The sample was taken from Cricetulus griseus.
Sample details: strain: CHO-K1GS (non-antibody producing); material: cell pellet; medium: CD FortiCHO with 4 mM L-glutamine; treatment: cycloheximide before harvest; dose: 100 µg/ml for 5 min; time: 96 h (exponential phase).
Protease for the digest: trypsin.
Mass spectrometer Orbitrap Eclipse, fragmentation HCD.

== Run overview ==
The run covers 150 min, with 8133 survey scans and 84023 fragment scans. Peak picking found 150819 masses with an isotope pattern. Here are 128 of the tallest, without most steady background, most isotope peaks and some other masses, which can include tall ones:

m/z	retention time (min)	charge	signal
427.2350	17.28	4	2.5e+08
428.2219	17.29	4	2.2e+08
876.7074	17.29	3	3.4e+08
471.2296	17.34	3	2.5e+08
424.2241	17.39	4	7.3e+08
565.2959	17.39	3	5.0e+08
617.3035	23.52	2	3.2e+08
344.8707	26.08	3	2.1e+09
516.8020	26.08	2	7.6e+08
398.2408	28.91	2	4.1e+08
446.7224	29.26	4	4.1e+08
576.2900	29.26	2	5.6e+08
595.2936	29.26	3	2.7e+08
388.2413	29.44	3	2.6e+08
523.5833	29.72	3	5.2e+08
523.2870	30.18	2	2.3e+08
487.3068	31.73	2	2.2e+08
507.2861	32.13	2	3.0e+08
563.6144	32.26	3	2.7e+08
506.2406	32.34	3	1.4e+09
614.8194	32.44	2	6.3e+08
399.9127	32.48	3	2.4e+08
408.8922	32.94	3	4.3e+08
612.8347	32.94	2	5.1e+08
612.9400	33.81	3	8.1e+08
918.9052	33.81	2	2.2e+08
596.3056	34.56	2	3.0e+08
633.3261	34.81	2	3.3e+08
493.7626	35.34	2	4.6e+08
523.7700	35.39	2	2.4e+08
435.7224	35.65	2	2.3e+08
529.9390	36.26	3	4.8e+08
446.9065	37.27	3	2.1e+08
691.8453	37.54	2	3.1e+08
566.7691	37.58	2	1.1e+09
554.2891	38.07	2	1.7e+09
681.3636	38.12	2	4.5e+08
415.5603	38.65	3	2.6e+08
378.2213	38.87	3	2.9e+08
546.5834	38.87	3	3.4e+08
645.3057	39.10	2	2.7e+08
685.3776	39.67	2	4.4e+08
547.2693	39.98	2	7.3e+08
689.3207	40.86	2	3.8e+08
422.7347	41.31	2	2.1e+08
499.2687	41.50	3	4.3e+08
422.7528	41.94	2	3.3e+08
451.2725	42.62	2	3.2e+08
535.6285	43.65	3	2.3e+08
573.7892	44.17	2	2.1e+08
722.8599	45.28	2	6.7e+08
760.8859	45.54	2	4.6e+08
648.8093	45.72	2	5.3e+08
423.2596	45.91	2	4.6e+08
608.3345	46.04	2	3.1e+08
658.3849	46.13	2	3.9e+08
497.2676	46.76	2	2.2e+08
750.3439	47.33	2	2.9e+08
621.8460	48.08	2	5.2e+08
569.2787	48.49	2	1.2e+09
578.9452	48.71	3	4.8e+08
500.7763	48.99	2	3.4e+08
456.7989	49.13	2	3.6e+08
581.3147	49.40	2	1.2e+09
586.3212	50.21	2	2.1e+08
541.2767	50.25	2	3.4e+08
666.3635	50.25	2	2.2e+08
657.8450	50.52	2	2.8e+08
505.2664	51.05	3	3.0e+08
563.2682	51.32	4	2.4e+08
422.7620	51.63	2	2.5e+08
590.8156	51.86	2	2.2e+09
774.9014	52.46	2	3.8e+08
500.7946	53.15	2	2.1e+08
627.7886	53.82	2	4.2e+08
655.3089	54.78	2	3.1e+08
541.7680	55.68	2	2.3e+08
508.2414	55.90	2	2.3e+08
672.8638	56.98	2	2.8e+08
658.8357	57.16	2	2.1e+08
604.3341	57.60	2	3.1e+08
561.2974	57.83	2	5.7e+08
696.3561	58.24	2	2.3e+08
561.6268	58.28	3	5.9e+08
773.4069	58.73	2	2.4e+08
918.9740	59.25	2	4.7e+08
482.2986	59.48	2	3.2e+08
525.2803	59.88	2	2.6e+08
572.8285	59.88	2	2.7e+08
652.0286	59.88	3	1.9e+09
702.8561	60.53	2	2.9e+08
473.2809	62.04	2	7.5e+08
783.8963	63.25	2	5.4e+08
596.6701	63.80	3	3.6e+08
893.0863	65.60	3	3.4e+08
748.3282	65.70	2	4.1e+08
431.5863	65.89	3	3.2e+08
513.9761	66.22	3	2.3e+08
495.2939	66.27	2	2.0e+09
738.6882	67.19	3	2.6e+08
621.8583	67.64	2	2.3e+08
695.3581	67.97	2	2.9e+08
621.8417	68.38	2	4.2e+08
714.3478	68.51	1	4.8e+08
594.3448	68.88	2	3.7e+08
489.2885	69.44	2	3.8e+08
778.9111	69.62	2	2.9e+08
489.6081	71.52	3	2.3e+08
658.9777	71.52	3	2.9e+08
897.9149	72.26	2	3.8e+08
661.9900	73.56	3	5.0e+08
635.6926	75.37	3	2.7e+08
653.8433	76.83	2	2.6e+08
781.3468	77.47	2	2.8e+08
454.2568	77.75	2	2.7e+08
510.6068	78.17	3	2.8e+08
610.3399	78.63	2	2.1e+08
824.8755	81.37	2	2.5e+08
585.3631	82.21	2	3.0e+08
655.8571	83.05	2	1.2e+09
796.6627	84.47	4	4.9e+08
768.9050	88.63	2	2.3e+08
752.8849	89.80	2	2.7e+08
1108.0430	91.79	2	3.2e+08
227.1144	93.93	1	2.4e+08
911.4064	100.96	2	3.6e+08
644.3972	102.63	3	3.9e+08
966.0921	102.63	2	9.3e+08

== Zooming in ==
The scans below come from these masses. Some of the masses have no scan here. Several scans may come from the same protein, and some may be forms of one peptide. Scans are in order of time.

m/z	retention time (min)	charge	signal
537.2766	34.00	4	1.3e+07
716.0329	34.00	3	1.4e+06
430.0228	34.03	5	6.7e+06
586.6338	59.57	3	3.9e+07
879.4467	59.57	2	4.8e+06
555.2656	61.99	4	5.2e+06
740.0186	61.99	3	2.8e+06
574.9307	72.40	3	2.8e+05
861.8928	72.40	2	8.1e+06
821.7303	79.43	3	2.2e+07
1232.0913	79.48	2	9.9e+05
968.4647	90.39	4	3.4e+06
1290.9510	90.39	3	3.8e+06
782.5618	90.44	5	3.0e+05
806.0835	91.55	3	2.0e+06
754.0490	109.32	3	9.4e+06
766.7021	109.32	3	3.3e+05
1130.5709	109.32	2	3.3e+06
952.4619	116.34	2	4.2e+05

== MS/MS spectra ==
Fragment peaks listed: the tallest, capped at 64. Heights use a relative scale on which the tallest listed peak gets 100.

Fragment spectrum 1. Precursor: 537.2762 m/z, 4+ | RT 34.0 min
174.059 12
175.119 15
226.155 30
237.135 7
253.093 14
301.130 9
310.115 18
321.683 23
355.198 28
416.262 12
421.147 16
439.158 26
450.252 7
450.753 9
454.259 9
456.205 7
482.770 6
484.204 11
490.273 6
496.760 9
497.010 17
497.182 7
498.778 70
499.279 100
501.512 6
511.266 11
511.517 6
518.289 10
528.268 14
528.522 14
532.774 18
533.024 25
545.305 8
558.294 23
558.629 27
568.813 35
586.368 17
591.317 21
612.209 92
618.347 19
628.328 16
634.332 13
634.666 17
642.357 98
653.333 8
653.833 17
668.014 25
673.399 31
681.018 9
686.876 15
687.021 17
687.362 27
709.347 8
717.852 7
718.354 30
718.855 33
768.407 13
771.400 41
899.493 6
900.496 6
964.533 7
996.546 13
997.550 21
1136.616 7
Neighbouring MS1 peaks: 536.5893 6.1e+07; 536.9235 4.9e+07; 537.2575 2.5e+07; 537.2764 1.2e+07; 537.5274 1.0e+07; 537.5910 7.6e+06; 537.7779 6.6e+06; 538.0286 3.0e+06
Matched peaks: 175.119 is y1, 454.259 is y8 2+, 456.205 is b8 2+, 482.770 is y9 2+, 518.289 is y10 2+, 532.774 is precursor-H2O 4+, 533.024 is precursor-NH3 4+, 558.294 is y15 3+, 558.629 is y15 3+ isotope, 568.813 is y11 2+, 586.368 is y5, 591.317 is y16 3+, 618.347 is y12 2+, 634.332 is y17 3+, 634.666 is y17 3+ isotope, 668.014 is y18 3+, 673.399 is y6, 686.876 is y13 2+, 687.021 is y19 3+, 768.407 is y14 2+, 964.533 is y9, 1136.616 is y11
Best match: SGTEVHYHVTAGPHSGQLLR (99%)

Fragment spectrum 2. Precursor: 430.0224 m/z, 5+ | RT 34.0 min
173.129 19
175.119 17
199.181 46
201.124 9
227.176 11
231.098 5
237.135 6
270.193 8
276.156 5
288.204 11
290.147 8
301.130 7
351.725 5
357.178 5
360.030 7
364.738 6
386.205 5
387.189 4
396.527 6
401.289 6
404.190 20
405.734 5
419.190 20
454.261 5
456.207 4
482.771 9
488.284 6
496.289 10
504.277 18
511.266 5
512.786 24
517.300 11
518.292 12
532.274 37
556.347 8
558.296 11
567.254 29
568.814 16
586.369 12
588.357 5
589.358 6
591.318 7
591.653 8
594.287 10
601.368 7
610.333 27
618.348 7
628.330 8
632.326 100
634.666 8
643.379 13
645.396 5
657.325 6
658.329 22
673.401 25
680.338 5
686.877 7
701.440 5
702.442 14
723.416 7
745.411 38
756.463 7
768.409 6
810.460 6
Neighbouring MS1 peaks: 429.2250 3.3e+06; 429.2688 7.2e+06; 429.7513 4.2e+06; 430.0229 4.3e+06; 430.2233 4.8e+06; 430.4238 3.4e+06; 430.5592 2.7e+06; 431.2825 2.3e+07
The same neutral mass as scan 1, in a different charge state and at about the same time. The peaks in common include scan 1's y9 2+, y10 2+, y11 2+, y12 2+, y13 2+, y14 2+, y15 3+ and y16 3+.
Matched peaks: 175.119 is y1, 288.204 is y2, 386.205 is SGQL internal, 387.189 is GTEV internal, 401.289 is y3, 405.734 is y7 2+, 454.261 is y8 2+, 456.207 is b8 2+, 482.771 is y9 2+, 518.292 is y10 2+, 558.296 is y15 3+, 568.814 is y11 2+, 586.369 is y5, 591.318 is y16 3+, 591.653 is y16 3+ isotope, 618.348 is y12 2+, 673.401 is y6, 686.877 is y13 2+, 768.409 is y14 2+, 810.460 is y7
Best match: SGTEVHYHVTAGPHSGQLLR (99%)
Probable second peptide in the scan: RLPENLYNDR, 3+, precursor 430.56. Ions: 270.193 is b2, 290.147 is y2, 404.190 is y3, 496.289 is b4, 567.254 is y4, 610.333 is b5, 680.338 is y5, 723.416 is b6

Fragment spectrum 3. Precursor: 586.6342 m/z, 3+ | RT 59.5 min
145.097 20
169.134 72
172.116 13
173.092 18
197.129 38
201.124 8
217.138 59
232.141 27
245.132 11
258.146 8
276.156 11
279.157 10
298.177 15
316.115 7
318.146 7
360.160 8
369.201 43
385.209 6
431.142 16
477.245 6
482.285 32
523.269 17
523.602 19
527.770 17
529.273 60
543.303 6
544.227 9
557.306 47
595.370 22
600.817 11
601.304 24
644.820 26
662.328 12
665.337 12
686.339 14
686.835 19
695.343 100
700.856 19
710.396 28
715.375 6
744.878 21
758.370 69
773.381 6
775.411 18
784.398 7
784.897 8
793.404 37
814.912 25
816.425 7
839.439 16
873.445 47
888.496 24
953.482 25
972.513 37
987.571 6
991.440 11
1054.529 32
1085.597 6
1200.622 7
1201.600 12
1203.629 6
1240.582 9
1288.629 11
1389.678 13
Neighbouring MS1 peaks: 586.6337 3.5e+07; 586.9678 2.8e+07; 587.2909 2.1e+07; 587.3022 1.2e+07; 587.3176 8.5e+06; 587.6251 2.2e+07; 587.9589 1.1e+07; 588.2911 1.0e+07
Matched peaks: 145.097 is a2, 169.134 is PV-CO internal, 173.092 is b2, 197.129 is PV internal, 201.124 is VT internal, 232.141 is y2, 298.177 is TPV internal, 369.201 is y3, 385.209 is PVTS internal, 477.245 is y8 2+, 482.285 is y4, 527.770 is y9 2+, 529.273 is y14 3+, 595.370 is y5, 601.304 is y10 2+, 644.820 is y11 2+, 686.835 is y12-NH3 2+, 695.343 is y12 2+, 710.396 is y6, 744.878 is y13 2+, 784.398 is y14-H2O 2+, 784.897 is y14-NH3 2+, 793.404 is y14 2+, 839.439 is y7, 953.482 is y8, 1054.529 is y9, 1201.600 is y10, 1288.629 is y11
Best match: ATPVTSFTNEDLLHGR (99%)
Probable second peptide in the scan: MLDAEDIVGTARPDEK, 3+, precursor 587.29. Ions: 245.132 is b2, 276.156 is y2, 360.160 is b3, 715.375 is y6, 816.425 is y7, 873.445 is y8, 972.513 is y9, 1085.597 is y10, 1200.622 is y11

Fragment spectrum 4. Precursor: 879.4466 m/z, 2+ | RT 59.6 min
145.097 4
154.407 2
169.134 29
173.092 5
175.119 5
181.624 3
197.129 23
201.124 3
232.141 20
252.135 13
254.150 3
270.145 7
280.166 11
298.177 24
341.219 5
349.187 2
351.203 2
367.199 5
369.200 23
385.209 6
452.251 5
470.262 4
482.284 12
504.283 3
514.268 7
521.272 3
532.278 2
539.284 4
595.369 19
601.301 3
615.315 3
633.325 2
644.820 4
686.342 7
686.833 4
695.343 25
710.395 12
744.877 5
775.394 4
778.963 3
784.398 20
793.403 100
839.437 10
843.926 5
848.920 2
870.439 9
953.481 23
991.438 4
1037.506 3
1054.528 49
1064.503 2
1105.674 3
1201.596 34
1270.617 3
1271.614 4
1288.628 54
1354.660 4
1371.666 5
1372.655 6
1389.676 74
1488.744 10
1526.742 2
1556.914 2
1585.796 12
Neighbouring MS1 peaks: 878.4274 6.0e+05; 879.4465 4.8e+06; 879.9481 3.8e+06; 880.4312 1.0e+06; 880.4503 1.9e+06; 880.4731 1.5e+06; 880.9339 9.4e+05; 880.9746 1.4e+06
The same neutral mass as scan 3, in a different charge state and at about the same time. The peaks in common include scan 3's y9, y10, y10 2+, y11, y11 2+, y12 2+, y13 2+ and y14 2+.
Matched peaks: 145.097 is a2, 169.134 is PV-CO internal, 173.092 is b2, 175.119 is y1, 197.129 is PV internal, 201.124 is VT internal, 232.141 is y2, 252.135 is b3-H2O, 270.145 is b3, 280.166 is TPV-H2O internal, 298.177 is TPV internal, 351.203 is b4-H2O, 369.200 is y3, 385.209 is PVTS internal, 452.251 is b5-H2O, 470.262 is b5, 482.284 is y4, 532.278 is PVTSF internal, 539.284 is b6-H2O, 595.369 is y5, 601.301 is y10 2+, 633.325 is PVTSFT internal, 644.820 is y11 2+, 686.833 is y12-NH3 2+, 695.343 is y12 2+, 710.395 is y6, 744.877 is y13 2+, 784.398 is y14-H2O 2+, 793.403 is y14 2+, 839.437 is y7, 843.926 is y15 2+, 870.439 is precursor-H2O 2+, 953.481 is y8, 1037.506 is y9-NH3, 1054.528 is y9, 1201.596 is y10, 1270.617 is y11-H2O, 1271.614 is y11-NH3, 1288.628 is y11, 1372.655 is b13-NH3, 1488.744 is y13, 1526.742 is b14, 1585.796 is y14
Best match: ATPVTSFTNEDLLHGR (99%)

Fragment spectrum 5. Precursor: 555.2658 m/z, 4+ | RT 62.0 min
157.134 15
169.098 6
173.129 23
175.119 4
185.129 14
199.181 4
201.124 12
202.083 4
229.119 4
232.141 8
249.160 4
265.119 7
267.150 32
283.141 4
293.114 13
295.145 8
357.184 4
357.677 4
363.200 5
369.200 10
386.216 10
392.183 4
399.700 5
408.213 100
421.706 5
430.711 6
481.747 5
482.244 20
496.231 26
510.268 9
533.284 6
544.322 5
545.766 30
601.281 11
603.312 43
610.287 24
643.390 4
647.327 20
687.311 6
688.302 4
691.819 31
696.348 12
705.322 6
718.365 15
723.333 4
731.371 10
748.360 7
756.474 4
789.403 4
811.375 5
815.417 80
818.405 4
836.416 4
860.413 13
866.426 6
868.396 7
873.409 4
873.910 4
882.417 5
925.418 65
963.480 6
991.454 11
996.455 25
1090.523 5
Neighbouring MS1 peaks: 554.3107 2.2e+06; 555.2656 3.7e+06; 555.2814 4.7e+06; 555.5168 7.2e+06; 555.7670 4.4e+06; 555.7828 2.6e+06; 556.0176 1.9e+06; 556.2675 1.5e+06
Matched peaks: 173.129 is a2, 175.119 is y1, 201.124 is b2, 202.083 is NS internal, 229.119 is EV internal, 232.141 is y2, 265.119 is YE-CO internal, 293.114 is YE internal, 357.677 is y6-NH3 2+, 369.200 is y3, 392.183 is YEV internal, 421.706 is y7-H2O 2+, 430.711 is y7 2+, 496.231 is y8 2+, 545.766 is y9 2+, 601.281 is y10-H2O 2+, 603.312 is y5, 610.287 is y10 2+, 691.819 is y11 2+, 705.322 is b7-H2O, 723.333 is b7, 731.371 is y6, 748.360 is y12 2+, 818.405 is b8-H2O, 836.416 is b8, 860.413 is y7, 873.409 is y14 2+, 873.910 is y14 2+ isotope, 991.454 is y8, 1090.523 is y9
Best match: SLNSASYLYEVMEQPHHGR (99%)

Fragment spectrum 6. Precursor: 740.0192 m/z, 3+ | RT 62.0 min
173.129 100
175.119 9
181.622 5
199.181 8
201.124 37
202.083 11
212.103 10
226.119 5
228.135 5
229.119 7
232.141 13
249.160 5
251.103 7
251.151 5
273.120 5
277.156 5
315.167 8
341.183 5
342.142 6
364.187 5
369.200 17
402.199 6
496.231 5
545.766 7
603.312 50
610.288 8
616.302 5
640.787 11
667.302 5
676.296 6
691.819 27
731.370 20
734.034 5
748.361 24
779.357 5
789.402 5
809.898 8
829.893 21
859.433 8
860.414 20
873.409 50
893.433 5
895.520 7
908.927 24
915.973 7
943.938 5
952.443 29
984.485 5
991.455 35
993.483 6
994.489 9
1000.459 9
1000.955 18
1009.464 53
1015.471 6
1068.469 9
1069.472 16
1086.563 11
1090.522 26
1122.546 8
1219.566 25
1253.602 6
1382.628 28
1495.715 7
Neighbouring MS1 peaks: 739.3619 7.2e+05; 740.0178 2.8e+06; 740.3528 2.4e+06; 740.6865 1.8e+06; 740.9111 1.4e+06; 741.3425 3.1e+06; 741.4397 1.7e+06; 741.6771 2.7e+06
Same neutral mass as scan 5, in a different charge state and at about the same time. Recurring here: scan 5's y8, y8 2+, y9, y9 2+, y10 2+, y11 2+, y12 2+ and y14 2+.
Matched peaks: 173.129 is a2, 175.119 is y1, 201.124 is b2, 202.083 is NS internal, 226.119 is QP internal, 228.135 is LN internal, 229.119 is EV internal, 232.141 is y2, 249.160 is YL-CO internal, 251.103 is SY internal, 273.120 is NSA internal, 277.156 is YL internal, 315.167 is b3, 364.187 is SYL internal, 369.200 is y3, 402.199 is b4, 496.231 is y8 2+, 545.766 is y9 2+, 603.312 is y5, 610.288 is y10 2+, 691.819 is y11 2+, 731.370 is y6, 748.361 is y12 2+, 829.893 is y13 2+, 860.414 is y7, 873.409 is y14 2+, 908.927 is y15 2+, 943.938 is y16-NH3 2+, 952.443 is y16 2+, 991.455 is y8, 1000.459 is y17-H2O 2+, 1000.955 is y17-NH3 2+, 1009.464 is y17 2+, 1090.522 is y9, 1219.566 is y10, 1382.628 is y11, 1495.715 is y12
Best match: SLNSASYLYEVMEQPHHGR (99%)

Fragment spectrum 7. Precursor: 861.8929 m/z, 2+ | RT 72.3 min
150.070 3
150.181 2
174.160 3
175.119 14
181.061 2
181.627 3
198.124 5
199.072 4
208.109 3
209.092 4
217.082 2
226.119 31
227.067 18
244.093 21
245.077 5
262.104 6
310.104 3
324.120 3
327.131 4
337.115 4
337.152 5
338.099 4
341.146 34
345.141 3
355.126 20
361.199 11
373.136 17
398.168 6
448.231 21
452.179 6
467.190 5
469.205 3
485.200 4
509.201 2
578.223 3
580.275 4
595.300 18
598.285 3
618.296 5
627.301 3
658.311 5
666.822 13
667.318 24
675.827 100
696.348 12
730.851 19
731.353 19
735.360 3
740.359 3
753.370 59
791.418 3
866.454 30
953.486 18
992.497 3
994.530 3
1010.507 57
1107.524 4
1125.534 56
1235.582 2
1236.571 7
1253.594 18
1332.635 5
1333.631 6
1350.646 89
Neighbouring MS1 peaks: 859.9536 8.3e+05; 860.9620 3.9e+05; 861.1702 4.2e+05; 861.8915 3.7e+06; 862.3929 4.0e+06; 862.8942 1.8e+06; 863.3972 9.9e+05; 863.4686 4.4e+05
Matched peaks: 175.119 is y1, 198.124 is QP-CO internal, 217.082 is a2, 226.119 is QP internal, 227.067 is b2-H2O, 244.093 is DQ internal, 245.077 is b2, 341.146 is DQP internal, 345.141 is a3, 355.126 is b3-H2O, 361.199 is y2, 373.136 is b3, 398.168 is PQDG internal, 448.231 is y3, 452.179 is b4-H2O, 469.205 is DQPQ internal, 485.200 is PQDGS internal, 595.300 is y4, 598.285 is PQDGSL internal, 618.296 is y11-H2O 2+, 627.301 is y11 2+, 666.822 is y12-H2O 2+, 667.318 is y12-NH3 2+, 675.827 is y12 2+, 696.348 is y5, 730.851 is y13-H2O 2+, 731.353 is y13-H2O 2+ isotope, 735.360 is y6-H2O, 753.370 is y6, 866.454 is y7, 953.486 is y8, 992.497 is y9-H2O, 1010.507 is y9, 1107.524 is y10-H2O, 1125.534 is y10, 1235.582 is y11-H2O, 1236.571 is y11-NH3, 1253.594 is y11, 1332.635 is y12-H2O, 1333.631 is y12-NH3, 1350.646 is y12
Best match: EDQPQDGSLGTFSWR (99%)

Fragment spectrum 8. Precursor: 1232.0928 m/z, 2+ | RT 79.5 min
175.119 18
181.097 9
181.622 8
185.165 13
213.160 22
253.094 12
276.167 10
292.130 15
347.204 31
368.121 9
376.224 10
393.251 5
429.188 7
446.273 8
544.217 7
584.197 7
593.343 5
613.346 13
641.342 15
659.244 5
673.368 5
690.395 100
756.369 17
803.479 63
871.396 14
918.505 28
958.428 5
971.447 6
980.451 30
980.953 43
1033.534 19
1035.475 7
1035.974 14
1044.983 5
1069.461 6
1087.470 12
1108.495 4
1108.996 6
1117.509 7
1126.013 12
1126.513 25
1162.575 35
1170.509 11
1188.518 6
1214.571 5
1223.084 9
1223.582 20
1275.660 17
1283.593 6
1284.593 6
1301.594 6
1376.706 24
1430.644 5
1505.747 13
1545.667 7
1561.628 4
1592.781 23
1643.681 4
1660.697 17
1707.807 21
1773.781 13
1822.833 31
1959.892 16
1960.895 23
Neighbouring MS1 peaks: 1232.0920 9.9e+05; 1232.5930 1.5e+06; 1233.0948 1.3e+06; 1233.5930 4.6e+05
Matched peaks: 175.119 is y1, 185.165 is a2, 213.160 is b2, 253.094 is HD internal, 276.167 is y2, 292.130 is YQ internal, 347.204 is y3, 368.121 is HDD internal, 376.224 is b3, 429.188 is YQH internal, 446.273 is y4, 544.217 is YQHD internal, 593.343 is y5, 613.346 is a5, 641.342 is b5, 673.368 is y6-NH3, 690.395 is y6, 756.369 is b6, 803.479 is y7, 871.396 is b7, 918.505 is y8, 958.428 is b8, 971.447 is y17-H2O 2+, 980.451 is y17 2+, 980.953 is y17 2+ isotope, 1033.534 is y9, 1035.475 is y18-H2O 2+, 1035.974 is y18-NH3 2+, 1069.461 is b9-H2O, 1087.470 is b9, 1117.509 is y19-NH3 2+, 1126.013 is y19 2+, 1126.513 is y19 2+ isotope, 1162.575 is y10, 1170.509 is b10-H2O, 1188.518 is b10, 1223.084 is precursor-H2O 2+, 1223.582 is precursor-NH3 2+, 1275.660 is y11, 1283.593 is b11-H2O, 1284.593 is b11-H2O isotope, 1301.594 is b11, 1376.706 is y12, 1430.644 is b12, 1505.747 is y13, 1545.667 is b13, 1592.781 is y14, 1643.681 is b14-NH3, 1660.697 is b14, 1707.807 is y15, 1773.781 is b15, 1822.833 is y16, 1959.892 is y17, 1960.895 is y17 isotope
Best match: LVYQHDDSETIEDDIPFVATR (99%)

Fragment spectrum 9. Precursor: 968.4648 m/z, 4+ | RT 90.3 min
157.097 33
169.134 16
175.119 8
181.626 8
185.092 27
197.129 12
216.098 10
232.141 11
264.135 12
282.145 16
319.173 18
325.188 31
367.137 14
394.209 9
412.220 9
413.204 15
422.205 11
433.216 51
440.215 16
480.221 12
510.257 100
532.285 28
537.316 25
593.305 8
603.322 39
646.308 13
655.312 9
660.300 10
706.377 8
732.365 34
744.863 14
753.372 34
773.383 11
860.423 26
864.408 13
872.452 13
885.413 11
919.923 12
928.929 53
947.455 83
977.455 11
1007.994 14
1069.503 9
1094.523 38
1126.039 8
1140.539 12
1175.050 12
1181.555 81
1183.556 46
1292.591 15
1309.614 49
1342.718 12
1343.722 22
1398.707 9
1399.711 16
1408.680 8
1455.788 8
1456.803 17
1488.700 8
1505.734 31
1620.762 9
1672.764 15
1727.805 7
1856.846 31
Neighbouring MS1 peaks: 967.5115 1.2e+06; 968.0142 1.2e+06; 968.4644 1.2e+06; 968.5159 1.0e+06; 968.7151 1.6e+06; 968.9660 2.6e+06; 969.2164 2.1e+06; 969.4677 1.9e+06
Matched peaks: 157.097 is a2, 169.134 is PV-CO internal, 175.119 is y1, 185.092 is b2, 197.129 is PV internal, 216.098 is QS internal, 232.141 is y2, 264.135 is b3-H2O, 282.145 is b3, 319.173 is y3, 325.188 is PVQ internal, 412.220 is a5, 413.204 is PSLD internal, 422.205 is b5-H2O, 433.216 is y4, 440.215 is b5, 510.257 is PPSLD internal, 532.285 is y5, 603.322 is y6, 646.308 is y12-H2O 2+, 655.312 is y12 2+, 660.300 is b7, 732.365 is y7, 744.863 is y14-NH3 2+, 753.372 is y14 2+, 773.383 is b8, 860.423 is y8, 864.408 is b18 2+, 872.452 is b9, 919.923 is b19-H2O 2+, 928.929 is b19 2+, 947.455 is y9, 977.455 is b20 2+, 1007.994 is y19 2+, 1069.503 is b22 2+, 1094.523 is y10, 1126.039 is b23 2+, 1181.555 is y11, 1183.556 is b24 2+, 1292.591 is y12-NH3, 1309.614 is y12, 1408.680 is y13, 1488.700 is y14-NH3, 1505.734 is y14, 1620.762 is y15, 1727.805 is b18, 1856.846 is b19
Best match: SPPSAGYLVMVSHGASADEPPSLDPVQSFSQEAVNSGR (99%)
Probable second peptide in the scan: DNHLLGTFDLTGIPPAPR, 2+, precursor 967.51. Ions: 367.137 is b3, 480.221 is b4, 537.316 is y5, 593.305 is b5

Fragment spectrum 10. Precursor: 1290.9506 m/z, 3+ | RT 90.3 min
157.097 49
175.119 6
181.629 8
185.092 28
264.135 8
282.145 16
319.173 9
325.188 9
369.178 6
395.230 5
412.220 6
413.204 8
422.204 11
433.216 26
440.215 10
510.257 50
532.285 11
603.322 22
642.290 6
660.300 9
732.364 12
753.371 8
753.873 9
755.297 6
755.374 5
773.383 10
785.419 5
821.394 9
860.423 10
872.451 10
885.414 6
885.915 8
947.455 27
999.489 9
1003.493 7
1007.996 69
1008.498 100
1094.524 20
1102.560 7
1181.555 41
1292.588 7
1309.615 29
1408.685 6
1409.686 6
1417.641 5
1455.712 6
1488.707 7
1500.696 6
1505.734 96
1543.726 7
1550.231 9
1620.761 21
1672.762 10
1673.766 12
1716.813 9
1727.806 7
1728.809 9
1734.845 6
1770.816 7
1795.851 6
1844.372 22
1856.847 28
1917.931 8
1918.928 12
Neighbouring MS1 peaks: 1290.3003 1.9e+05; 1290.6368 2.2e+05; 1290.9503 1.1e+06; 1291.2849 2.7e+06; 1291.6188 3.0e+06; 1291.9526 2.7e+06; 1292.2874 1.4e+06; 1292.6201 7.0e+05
The same neutral mass as scan 9, in a different charge state and at about the same time. The peaks in common include that scan's y10, y11, y12, y13, y14, y14 2+, y15 and y19 2+.
Matched peaks: 157.097 is a2, 175.119 is y1, 185.092 is b2, 264.135 is b3-H2O, 282.145 is b3, 319.173 is y3, 325.188 is PVQ internal, 369.178 is b4, 395.230 is PPSL internal, 412.220 is a5, 413.204 is PSLD internal, 422.204 is b5-H2O, 433.216 is y4, 440.215 is b5, 510.257 is PPSLD internal, 532.285 is y5, 603.322 is y6, 642.290 is b7-H2O, 660.300 is b7, 732.364 is y7, 753.371 is y14 2+, 753.873 is y14 2+ isotope, 755.374 is b8-H2O, 773.383 is b8, 860.423 is y8, 872.451 is b9, 947.455 is y9, 999.489 is y19-NH3 2+, 1003.493 is b10, 1007.996 is y19 2+, 1008.498 is y19 2+ isotope, 1094.524 is y10, 1102.560 is b11, 1181.555 is y11, 1292.588 is y12-NH3, 1309.615 is y12, 1408.685 is y13, 1409.686 is y13 isotope, 1488.707 is y14-NH3, 1505.734 is y14, 1620.761 is y15, 1716.813 is y16-NH3, 1727.806 is b18, 1728.809 is b18 isotope, 1856.847 is b19, 1917.931 is y18, 1918.928 is y18 isotope
Best match: SPPSAGYLVMVSHGASADEPPSLDPVQSFSQEAVNSGR (99%)

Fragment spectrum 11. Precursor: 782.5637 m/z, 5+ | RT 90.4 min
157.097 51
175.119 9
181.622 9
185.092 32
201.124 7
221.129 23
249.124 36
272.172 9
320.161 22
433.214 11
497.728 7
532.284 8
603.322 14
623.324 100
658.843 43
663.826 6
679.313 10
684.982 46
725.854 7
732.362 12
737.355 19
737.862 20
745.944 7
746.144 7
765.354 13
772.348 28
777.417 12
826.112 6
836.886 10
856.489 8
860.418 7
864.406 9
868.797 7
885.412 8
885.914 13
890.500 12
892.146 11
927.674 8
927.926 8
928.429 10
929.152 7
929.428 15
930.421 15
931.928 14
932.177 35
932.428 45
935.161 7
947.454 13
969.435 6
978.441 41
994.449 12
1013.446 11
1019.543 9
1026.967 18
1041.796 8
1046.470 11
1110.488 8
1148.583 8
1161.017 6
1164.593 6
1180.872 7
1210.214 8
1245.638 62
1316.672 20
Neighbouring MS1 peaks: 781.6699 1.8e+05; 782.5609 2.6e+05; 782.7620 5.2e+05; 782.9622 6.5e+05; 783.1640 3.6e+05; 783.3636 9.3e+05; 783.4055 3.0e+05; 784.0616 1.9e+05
Matched peaks: 157.097 is a2, 175.119 is y1, 185.092 is b2, 433.214 is y4, 532.284 is y5, 603.322 is y6, 663.826 is b13 2+, 732.362 is y7, 860.418 is y8, 864.406 is b18 2+, 929.428 is y9-H2O, 930.421 is y9-NH3, 947.454 is y9, 969.435 is y28 3+, 978.441 is y18 2+, 1026.967 is y19 2+, 1180.872 is y34 3+
Best match: SPPSAGYLVMVSHGASADEPPSLDPVQSFSQEAVNSGR and a potassium ion in place of a proton (+37.956 Da), position not fixed by the fragments (40%) or something unlisted (60%)

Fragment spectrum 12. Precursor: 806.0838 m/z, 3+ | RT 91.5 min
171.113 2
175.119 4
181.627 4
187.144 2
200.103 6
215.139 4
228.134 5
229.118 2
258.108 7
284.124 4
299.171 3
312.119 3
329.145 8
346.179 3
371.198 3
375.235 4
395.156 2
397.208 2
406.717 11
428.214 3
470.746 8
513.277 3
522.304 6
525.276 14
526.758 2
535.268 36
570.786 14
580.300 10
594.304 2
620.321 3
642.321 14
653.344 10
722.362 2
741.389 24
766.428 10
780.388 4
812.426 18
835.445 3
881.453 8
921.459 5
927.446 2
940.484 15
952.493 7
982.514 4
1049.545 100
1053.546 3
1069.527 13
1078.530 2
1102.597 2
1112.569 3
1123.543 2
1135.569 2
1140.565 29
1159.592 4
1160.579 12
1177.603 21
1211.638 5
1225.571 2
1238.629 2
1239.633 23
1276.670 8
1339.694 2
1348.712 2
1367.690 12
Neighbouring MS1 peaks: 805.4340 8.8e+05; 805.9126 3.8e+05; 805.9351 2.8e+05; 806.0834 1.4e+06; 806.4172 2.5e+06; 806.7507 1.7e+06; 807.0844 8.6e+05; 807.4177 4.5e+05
Matched peaks: 171.113 is VA internal, 175.119 is y1, 200.103 is AQ internal, 228.134 is VQ internal, 258.108 is QE internal, 284.124 is PAD internal, 299.171 is VAQ internal, 329.145 is AQE internal, 371.198 is b6 2+, 375.235 is y3, 397.208 is PADI internal, 406.717 is b7 2+, 428.214 is EVAQ internal, 470.746 is b8 2+, 513.277 is b4, 522.304 is y4, 525.276 is y9 2+, 526.758 is b9-NH3 2+, 535.268 is b9 2+, 570.786 is b10 2+, 580.300 is y10-H2O 2+, 620.321 is b11 2+, 642.321 is b5, 653.344 is y5, 741.389 is b6, 766.428 is y6, 812.426 is b7, 881.453 is y7, 940.484 is b8, 952.493 is y8, 1049.545 is y9, 1069.527 is b9, 1112.569 is a10, 1123.543 is b10-NH3, 1140.565 is b10, 1159.592 is y10-H2O, 1160.579 is y10-NH3, 1177.603 is y10, 1211.638 is a11, 1239.633 is b11, 1276.670 is y11, 1339.694 is a12, 1367.690 is b12
Best match: RDQLEVAQEAVQPADIMFSLR (99%)
Probable second peptide in the scan: LDENSAFLQFNWK, 2+, precursor 806.40. Ions: 229.118 is b2, 594.304 is y4, 722.362 is y5, 835.445 is y6, 982.514 is y7, 1053.546 is y8

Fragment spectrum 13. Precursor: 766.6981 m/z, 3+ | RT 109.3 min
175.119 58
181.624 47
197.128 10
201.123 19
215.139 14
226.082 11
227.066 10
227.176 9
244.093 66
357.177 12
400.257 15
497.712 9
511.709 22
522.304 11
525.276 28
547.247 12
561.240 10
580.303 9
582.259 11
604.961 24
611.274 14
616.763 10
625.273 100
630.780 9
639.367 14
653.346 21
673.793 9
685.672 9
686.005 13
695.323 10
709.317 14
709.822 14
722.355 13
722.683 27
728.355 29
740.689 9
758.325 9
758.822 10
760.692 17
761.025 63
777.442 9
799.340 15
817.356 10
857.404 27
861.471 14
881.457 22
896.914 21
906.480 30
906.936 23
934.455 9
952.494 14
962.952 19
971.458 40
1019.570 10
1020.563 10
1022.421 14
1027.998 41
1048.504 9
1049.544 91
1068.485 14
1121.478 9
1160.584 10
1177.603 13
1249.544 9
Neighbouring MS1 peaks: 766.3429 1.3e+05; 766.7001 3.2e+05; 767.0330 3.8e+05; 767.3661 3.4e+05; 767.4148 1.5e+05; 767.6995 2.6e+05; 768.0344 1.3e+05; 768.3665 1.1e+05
Compared with scan 12, the neutral mass is about 118.16 Da lighter. Shared peaks include scan 12's y1, y4, y5, y7, y8, y9, y9 2+ and y10. Shifted by that mass: that scan's b11 to 1121.478 (b10 here), b12 to 1249.544 (b11 here).
Matched peaks: 175.119 is y1, 201.123 is SL internal, 226.082 is b2-H2O, 227.066 is b2-NH3, 244.093 is b2, 357.177 is b3, 522.304 is y4, 525.276 is y9 2+, 580.303 is y10-H2O 2+, 653.346 is y5, 685.672 is y18 3+, 686.005 is y18 3+ isotope, 728.355 is y19 3+, 760.692 is precursor-H2O 3+, 761.025 is precursor-NH3 3+, 857.404 is y15 2+, 881.457 is y7, 906.936 is y16 2+, 952.494 is y8, 962.952 is y17-NH3 2+, 971.458 is y17 2+, 1027.998 is y18 2+, 1049.544 is y9, 1121.478 is b10, 1160.584 is y10-NH3, 1177.603 is y10, 1249.544 is b11
Best match: DQLEVAQEAVQPADIMFSLR with a calcium ion in place of two protons (+37.947 Da); the site is not settled (90%)

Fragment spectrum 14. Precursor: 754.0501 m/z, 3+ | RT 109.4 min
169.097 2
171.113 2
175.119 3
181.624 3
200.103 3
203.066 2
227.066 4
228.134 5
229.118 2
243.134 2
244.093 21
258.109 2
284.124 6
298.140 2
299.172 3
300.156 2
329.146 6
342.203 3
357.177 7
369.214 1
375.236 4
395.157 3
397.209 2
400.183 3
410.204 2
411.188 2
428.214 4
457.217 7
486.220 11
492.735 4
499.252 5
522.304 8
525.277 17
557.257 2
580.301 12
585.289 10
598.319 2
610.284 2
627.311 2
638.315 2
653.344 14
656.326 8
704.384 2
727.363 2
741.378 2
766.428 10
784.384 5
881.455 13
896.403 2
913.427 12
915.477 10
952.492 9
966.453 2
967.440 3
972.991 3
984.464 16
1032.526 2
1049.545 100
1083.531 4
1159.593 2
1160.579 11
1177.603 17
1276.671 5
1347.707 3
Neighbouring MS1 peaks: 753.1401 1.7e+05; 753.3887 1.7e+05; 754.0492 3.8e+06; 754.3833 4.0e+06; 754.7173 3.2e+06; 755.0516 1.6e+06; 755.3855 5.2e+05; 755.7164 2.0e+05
Relative to scan 13, this peptide measures about 37.94 Da lighter. The peaks in common include that scan's y1, y4, y5, y7, y8, y9, y9 2+ and y10. Shifted by that mass: scan 13's b10 to 1083.531.
Matched peaks: 169.097 is PA internal, 171.113 is VA internal, 175.119 is y1, 200.103 is AQ internal, 227.066 is b2-NH3, 228.134 is VQ internal, 229.118 is EV internal, 243.134 is LE internal, 244.093 is b2, 258.109 is QE internal, 284.124 is PAD internal, 299.172 is VAQ internal, 300.156 is EVA internal, 329.146 is AQE internal, 342.203 is LEV internal, 357.177 is b3, 375.236 is y3, 397.209 is PADI internal, 400.183 is AQEA internal, 428.214 is EVAQ internal, 486.220 is b4, 522.304 is y4, 525.277 is y9 2+, 580.301 is y10-H2O 2+, 585.289 is b5, 638.315 is b6-H2O, 653.344 is y5, 656.326 is b6, 766.428 is y6, 784.384 is b7, 881.455 is y7, 896.403 is b8-NH3, 913.427 is b8, 952.492 is y8, 966.453 is b9-H2O, 967.440 is b9-NH3, 984.464 is b9, 1032.526 is y9-NH3, 1049.545 is y9, 1083.531 is b10, 1159.593 is y10-H2O, 1160.579 is y10-NH3, 1177.603 is y10, 1276.671 is y11, 1347.707 is y12
Best match: DQLEVAQEAVQPADIMFSLR (99%)

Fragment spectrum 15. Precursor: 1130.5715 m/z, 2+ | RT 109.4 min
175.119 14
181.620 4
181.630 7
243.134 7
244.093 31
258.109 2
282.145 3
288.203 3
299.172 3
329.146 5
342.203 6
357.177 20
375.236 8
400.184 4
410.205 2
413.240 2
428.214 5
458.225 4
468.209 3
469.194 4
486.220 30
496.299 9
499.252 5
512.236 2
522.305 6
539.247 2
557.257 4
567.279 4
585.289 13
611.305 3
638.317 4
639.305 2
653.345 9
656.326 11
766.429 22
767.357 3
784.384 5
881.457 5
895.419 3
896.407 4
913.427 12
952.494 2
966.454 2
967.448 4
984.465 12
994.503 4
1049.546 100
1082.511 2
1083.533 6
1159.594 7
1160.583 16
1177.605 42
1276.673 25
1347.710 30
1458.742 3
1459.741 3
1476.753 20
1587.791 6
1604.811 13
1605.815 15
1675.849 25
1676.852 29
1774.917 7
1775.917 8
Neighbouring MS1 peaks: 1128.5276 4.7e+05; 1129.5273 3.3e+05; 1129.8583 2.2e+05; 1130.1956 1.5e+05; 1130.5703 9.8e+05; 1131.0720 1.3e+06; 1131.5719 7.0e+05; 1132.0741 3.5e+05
Same neutral mass as scan 14, at another charge and at about the same time. Recurring here: that scan's y5, y6, y7, y8, y9, y10, y11 and y12.
Matched peaks: 175.119 is y1, 243.134 is LE internal, 244.093 is b2, 258.109 is QE internal, 288.203 is y2, 299.172 is VAQ internal, 329.146 is AQE internal, 342.203 is LEV internal, 357.177 is b3, 375.236 is y3, 400.184 is AQEA internal, 413.240 is LEVA internal, 428.214 is EVAQ internal, 458.225 is a4, 468.209 is b4-H2O, 469.194 is b4-NH3, 486.220 is b4, 522.305 is y4, 567.279 is b5-H2O, 585.289 is b5, 638.317 is b6-H2O, 639.305 is b6-NH3, 653.345 is y5, 656.326 is b6, 766.429 is y6, 767.357 is b7-NH3, 784.384 is b7, 881.457 is y7, 895.419 is b8-H2O, 896.407 is b8-NH3, 913.427 is b8, 952.494 is y8, 966.454 is b9-H2O, 984.465 is b9, 1049.546 is y9, 1083.533 is b10, 1159.594 is y10-H2O, 1160.583 is y10-NH3, 1177.605 is y10, 1276.673 is y11, 1347.710 is y12, 1458.742 is y13-H2O, 1459.741 is y13-H2O isotope, 1476.753 is y13, 1587.791 is y14-NH3, 1604.811 is y14, 1605.815 is y14 isotope, 1675.849 is y15, 1676.852 is y15 isotope, 1774.917 is y16, 1775.917 is y16 isotope
Best match: DQLEVAQEAVQPADIMFSLR (99%)

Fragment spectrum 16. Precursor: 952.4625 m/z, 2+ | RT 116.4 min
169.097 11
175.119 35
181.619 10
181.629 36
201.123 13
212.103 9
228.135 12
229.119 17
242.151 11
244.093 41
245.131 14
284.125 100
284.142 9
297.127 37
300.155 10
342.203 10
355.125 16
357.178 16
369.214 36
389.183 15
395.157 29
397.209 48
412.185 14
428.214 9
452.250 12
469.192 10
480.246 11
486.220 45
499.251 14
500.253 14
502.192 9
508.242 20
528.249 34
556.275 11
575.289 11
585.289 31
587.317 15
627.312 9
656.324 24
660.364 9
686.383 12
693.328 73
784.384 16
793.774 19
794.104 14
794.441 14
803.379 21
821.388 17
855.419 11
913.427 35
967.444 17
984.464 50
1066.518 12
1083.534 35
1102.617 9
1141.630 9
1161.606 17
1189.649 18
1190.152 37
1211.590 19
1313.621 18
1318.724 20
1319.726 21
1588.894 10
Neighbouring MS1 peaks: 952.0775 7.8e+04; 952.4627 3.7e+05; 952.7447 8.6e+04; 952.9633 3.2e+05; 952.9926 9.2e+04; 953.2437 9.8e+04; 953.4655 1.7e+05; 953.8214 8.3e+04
Compared with scan 15, the neutral mass is about 356.22 Da lighter. Shared peaks include that scan's b3, b4, b5, b6, b7, b8, b9 and b10. Moved by the same mass: that scan's y5 to 297.127 (y2 here), y9 to 693.328 (y6 here), y10 to 821.388 (y7 here).
Matched peaks: 244.093 is b2, 284.125 is PAD internal, 297.127 is y2, 300.155 is EVA internal, 342.203 is LEV internal, 357.178 is b3, 397.209 is PADI internal, 412.185 is QPAD internal, 428.214 is EVAQ internal, 469.192 is b4-NH3, 486.220 is b4, 528.249 is PADIM internal, 585.289 is b5, 656.324 is b6, 693.328 is y6, 784.384 is b7, 803.379 is y7-H2O, 821.388 is y7, 913.427 is b8, 967.444 is b9-NH3, 984.464 is b9, 1083.534 is b10, 1211.590 is b11
Best match: DQLEVAQEAVQPADIMF (99%)

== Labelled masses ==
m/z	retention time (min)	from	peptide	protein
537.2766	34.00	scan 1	SGTEVHYHVTAGPHSGQLLR	Cspg4
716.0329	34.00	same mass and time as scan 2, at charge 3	SGTEVHYHVTAGPHSGQLLR	Cspg4
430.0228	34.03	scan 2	SGTEVHYHVTAGPHSGQLLR	Cspg4
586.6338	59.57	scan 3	ATPVTSFTNEDLLHGR	Cspg4
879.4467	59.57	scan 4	ATPVTSFTNEDLLHGR	Cspg4
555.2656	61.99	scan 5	SLNSASYLYEVMEQPHHGR	Cspg4
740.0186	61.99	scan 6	SLNSASYLYEVMEQPHHGR	Cspg4
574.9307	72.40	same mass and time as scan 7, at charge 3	EDQPQDGSLGTFSWR	Cspg4
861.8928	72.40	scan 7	EDQPQDGSLGTFSWR	Cspg4
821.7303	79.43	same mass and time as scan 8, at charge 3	LVYQHDDSETIEDDIPFVATR	Cspg4
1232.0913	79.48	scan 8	LVYQHDDSETIEDDIPFVATR	Cspg4
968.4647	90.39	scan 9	SPPSAGYLVMVSHGASADEPPSLDPVQSFSQEAVNSGR	Cspg4
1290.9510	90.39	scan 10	SPPSAGYLVMVSHGASADEPPSLDPVQSFSQEAVNSGR	Cspg4
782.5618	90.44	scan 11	SPPSAGYLVMVSHGASADEPPSLDPVQSFSQEAVNSGR, carrying a potassium ion in place of a proton (+37.956 Da) at an undetermined site (only a guess)	Cspg4, if the peptide is right
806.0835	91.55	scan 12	RDQLEVAQEAVQPADIMFSLR	Cspg4
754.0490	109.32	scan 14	DQLEVAQEAVQPADIMFSLR	Cspg4
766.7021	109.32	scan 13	DQLEVAQEAVQPADIMFSLR and a calcium ion in place of two protons (+37.947 Da), position not fixed by the fragments	Cspg4
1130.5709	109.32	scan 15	DQLEVAQEAVQPADIMFSLR	Cspg4
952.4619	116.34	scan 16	DQLEVAQEAVQPADIMF	Cspg4

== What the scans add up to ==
- Scans 1, 2, 3, 4, 5, 6, 7, 8, 9, 10, 12, 13, 14, 15 and 16: 9 peptides of Chondroitin sulfate proteoglycan 4 (Cspg4, A0A9J7JMH9). These scans cover residues 927-945, 955-991, 1161-1180, 1260-1318 and 1410-1424 of its 2323 residues. Scan 11 may belong here too.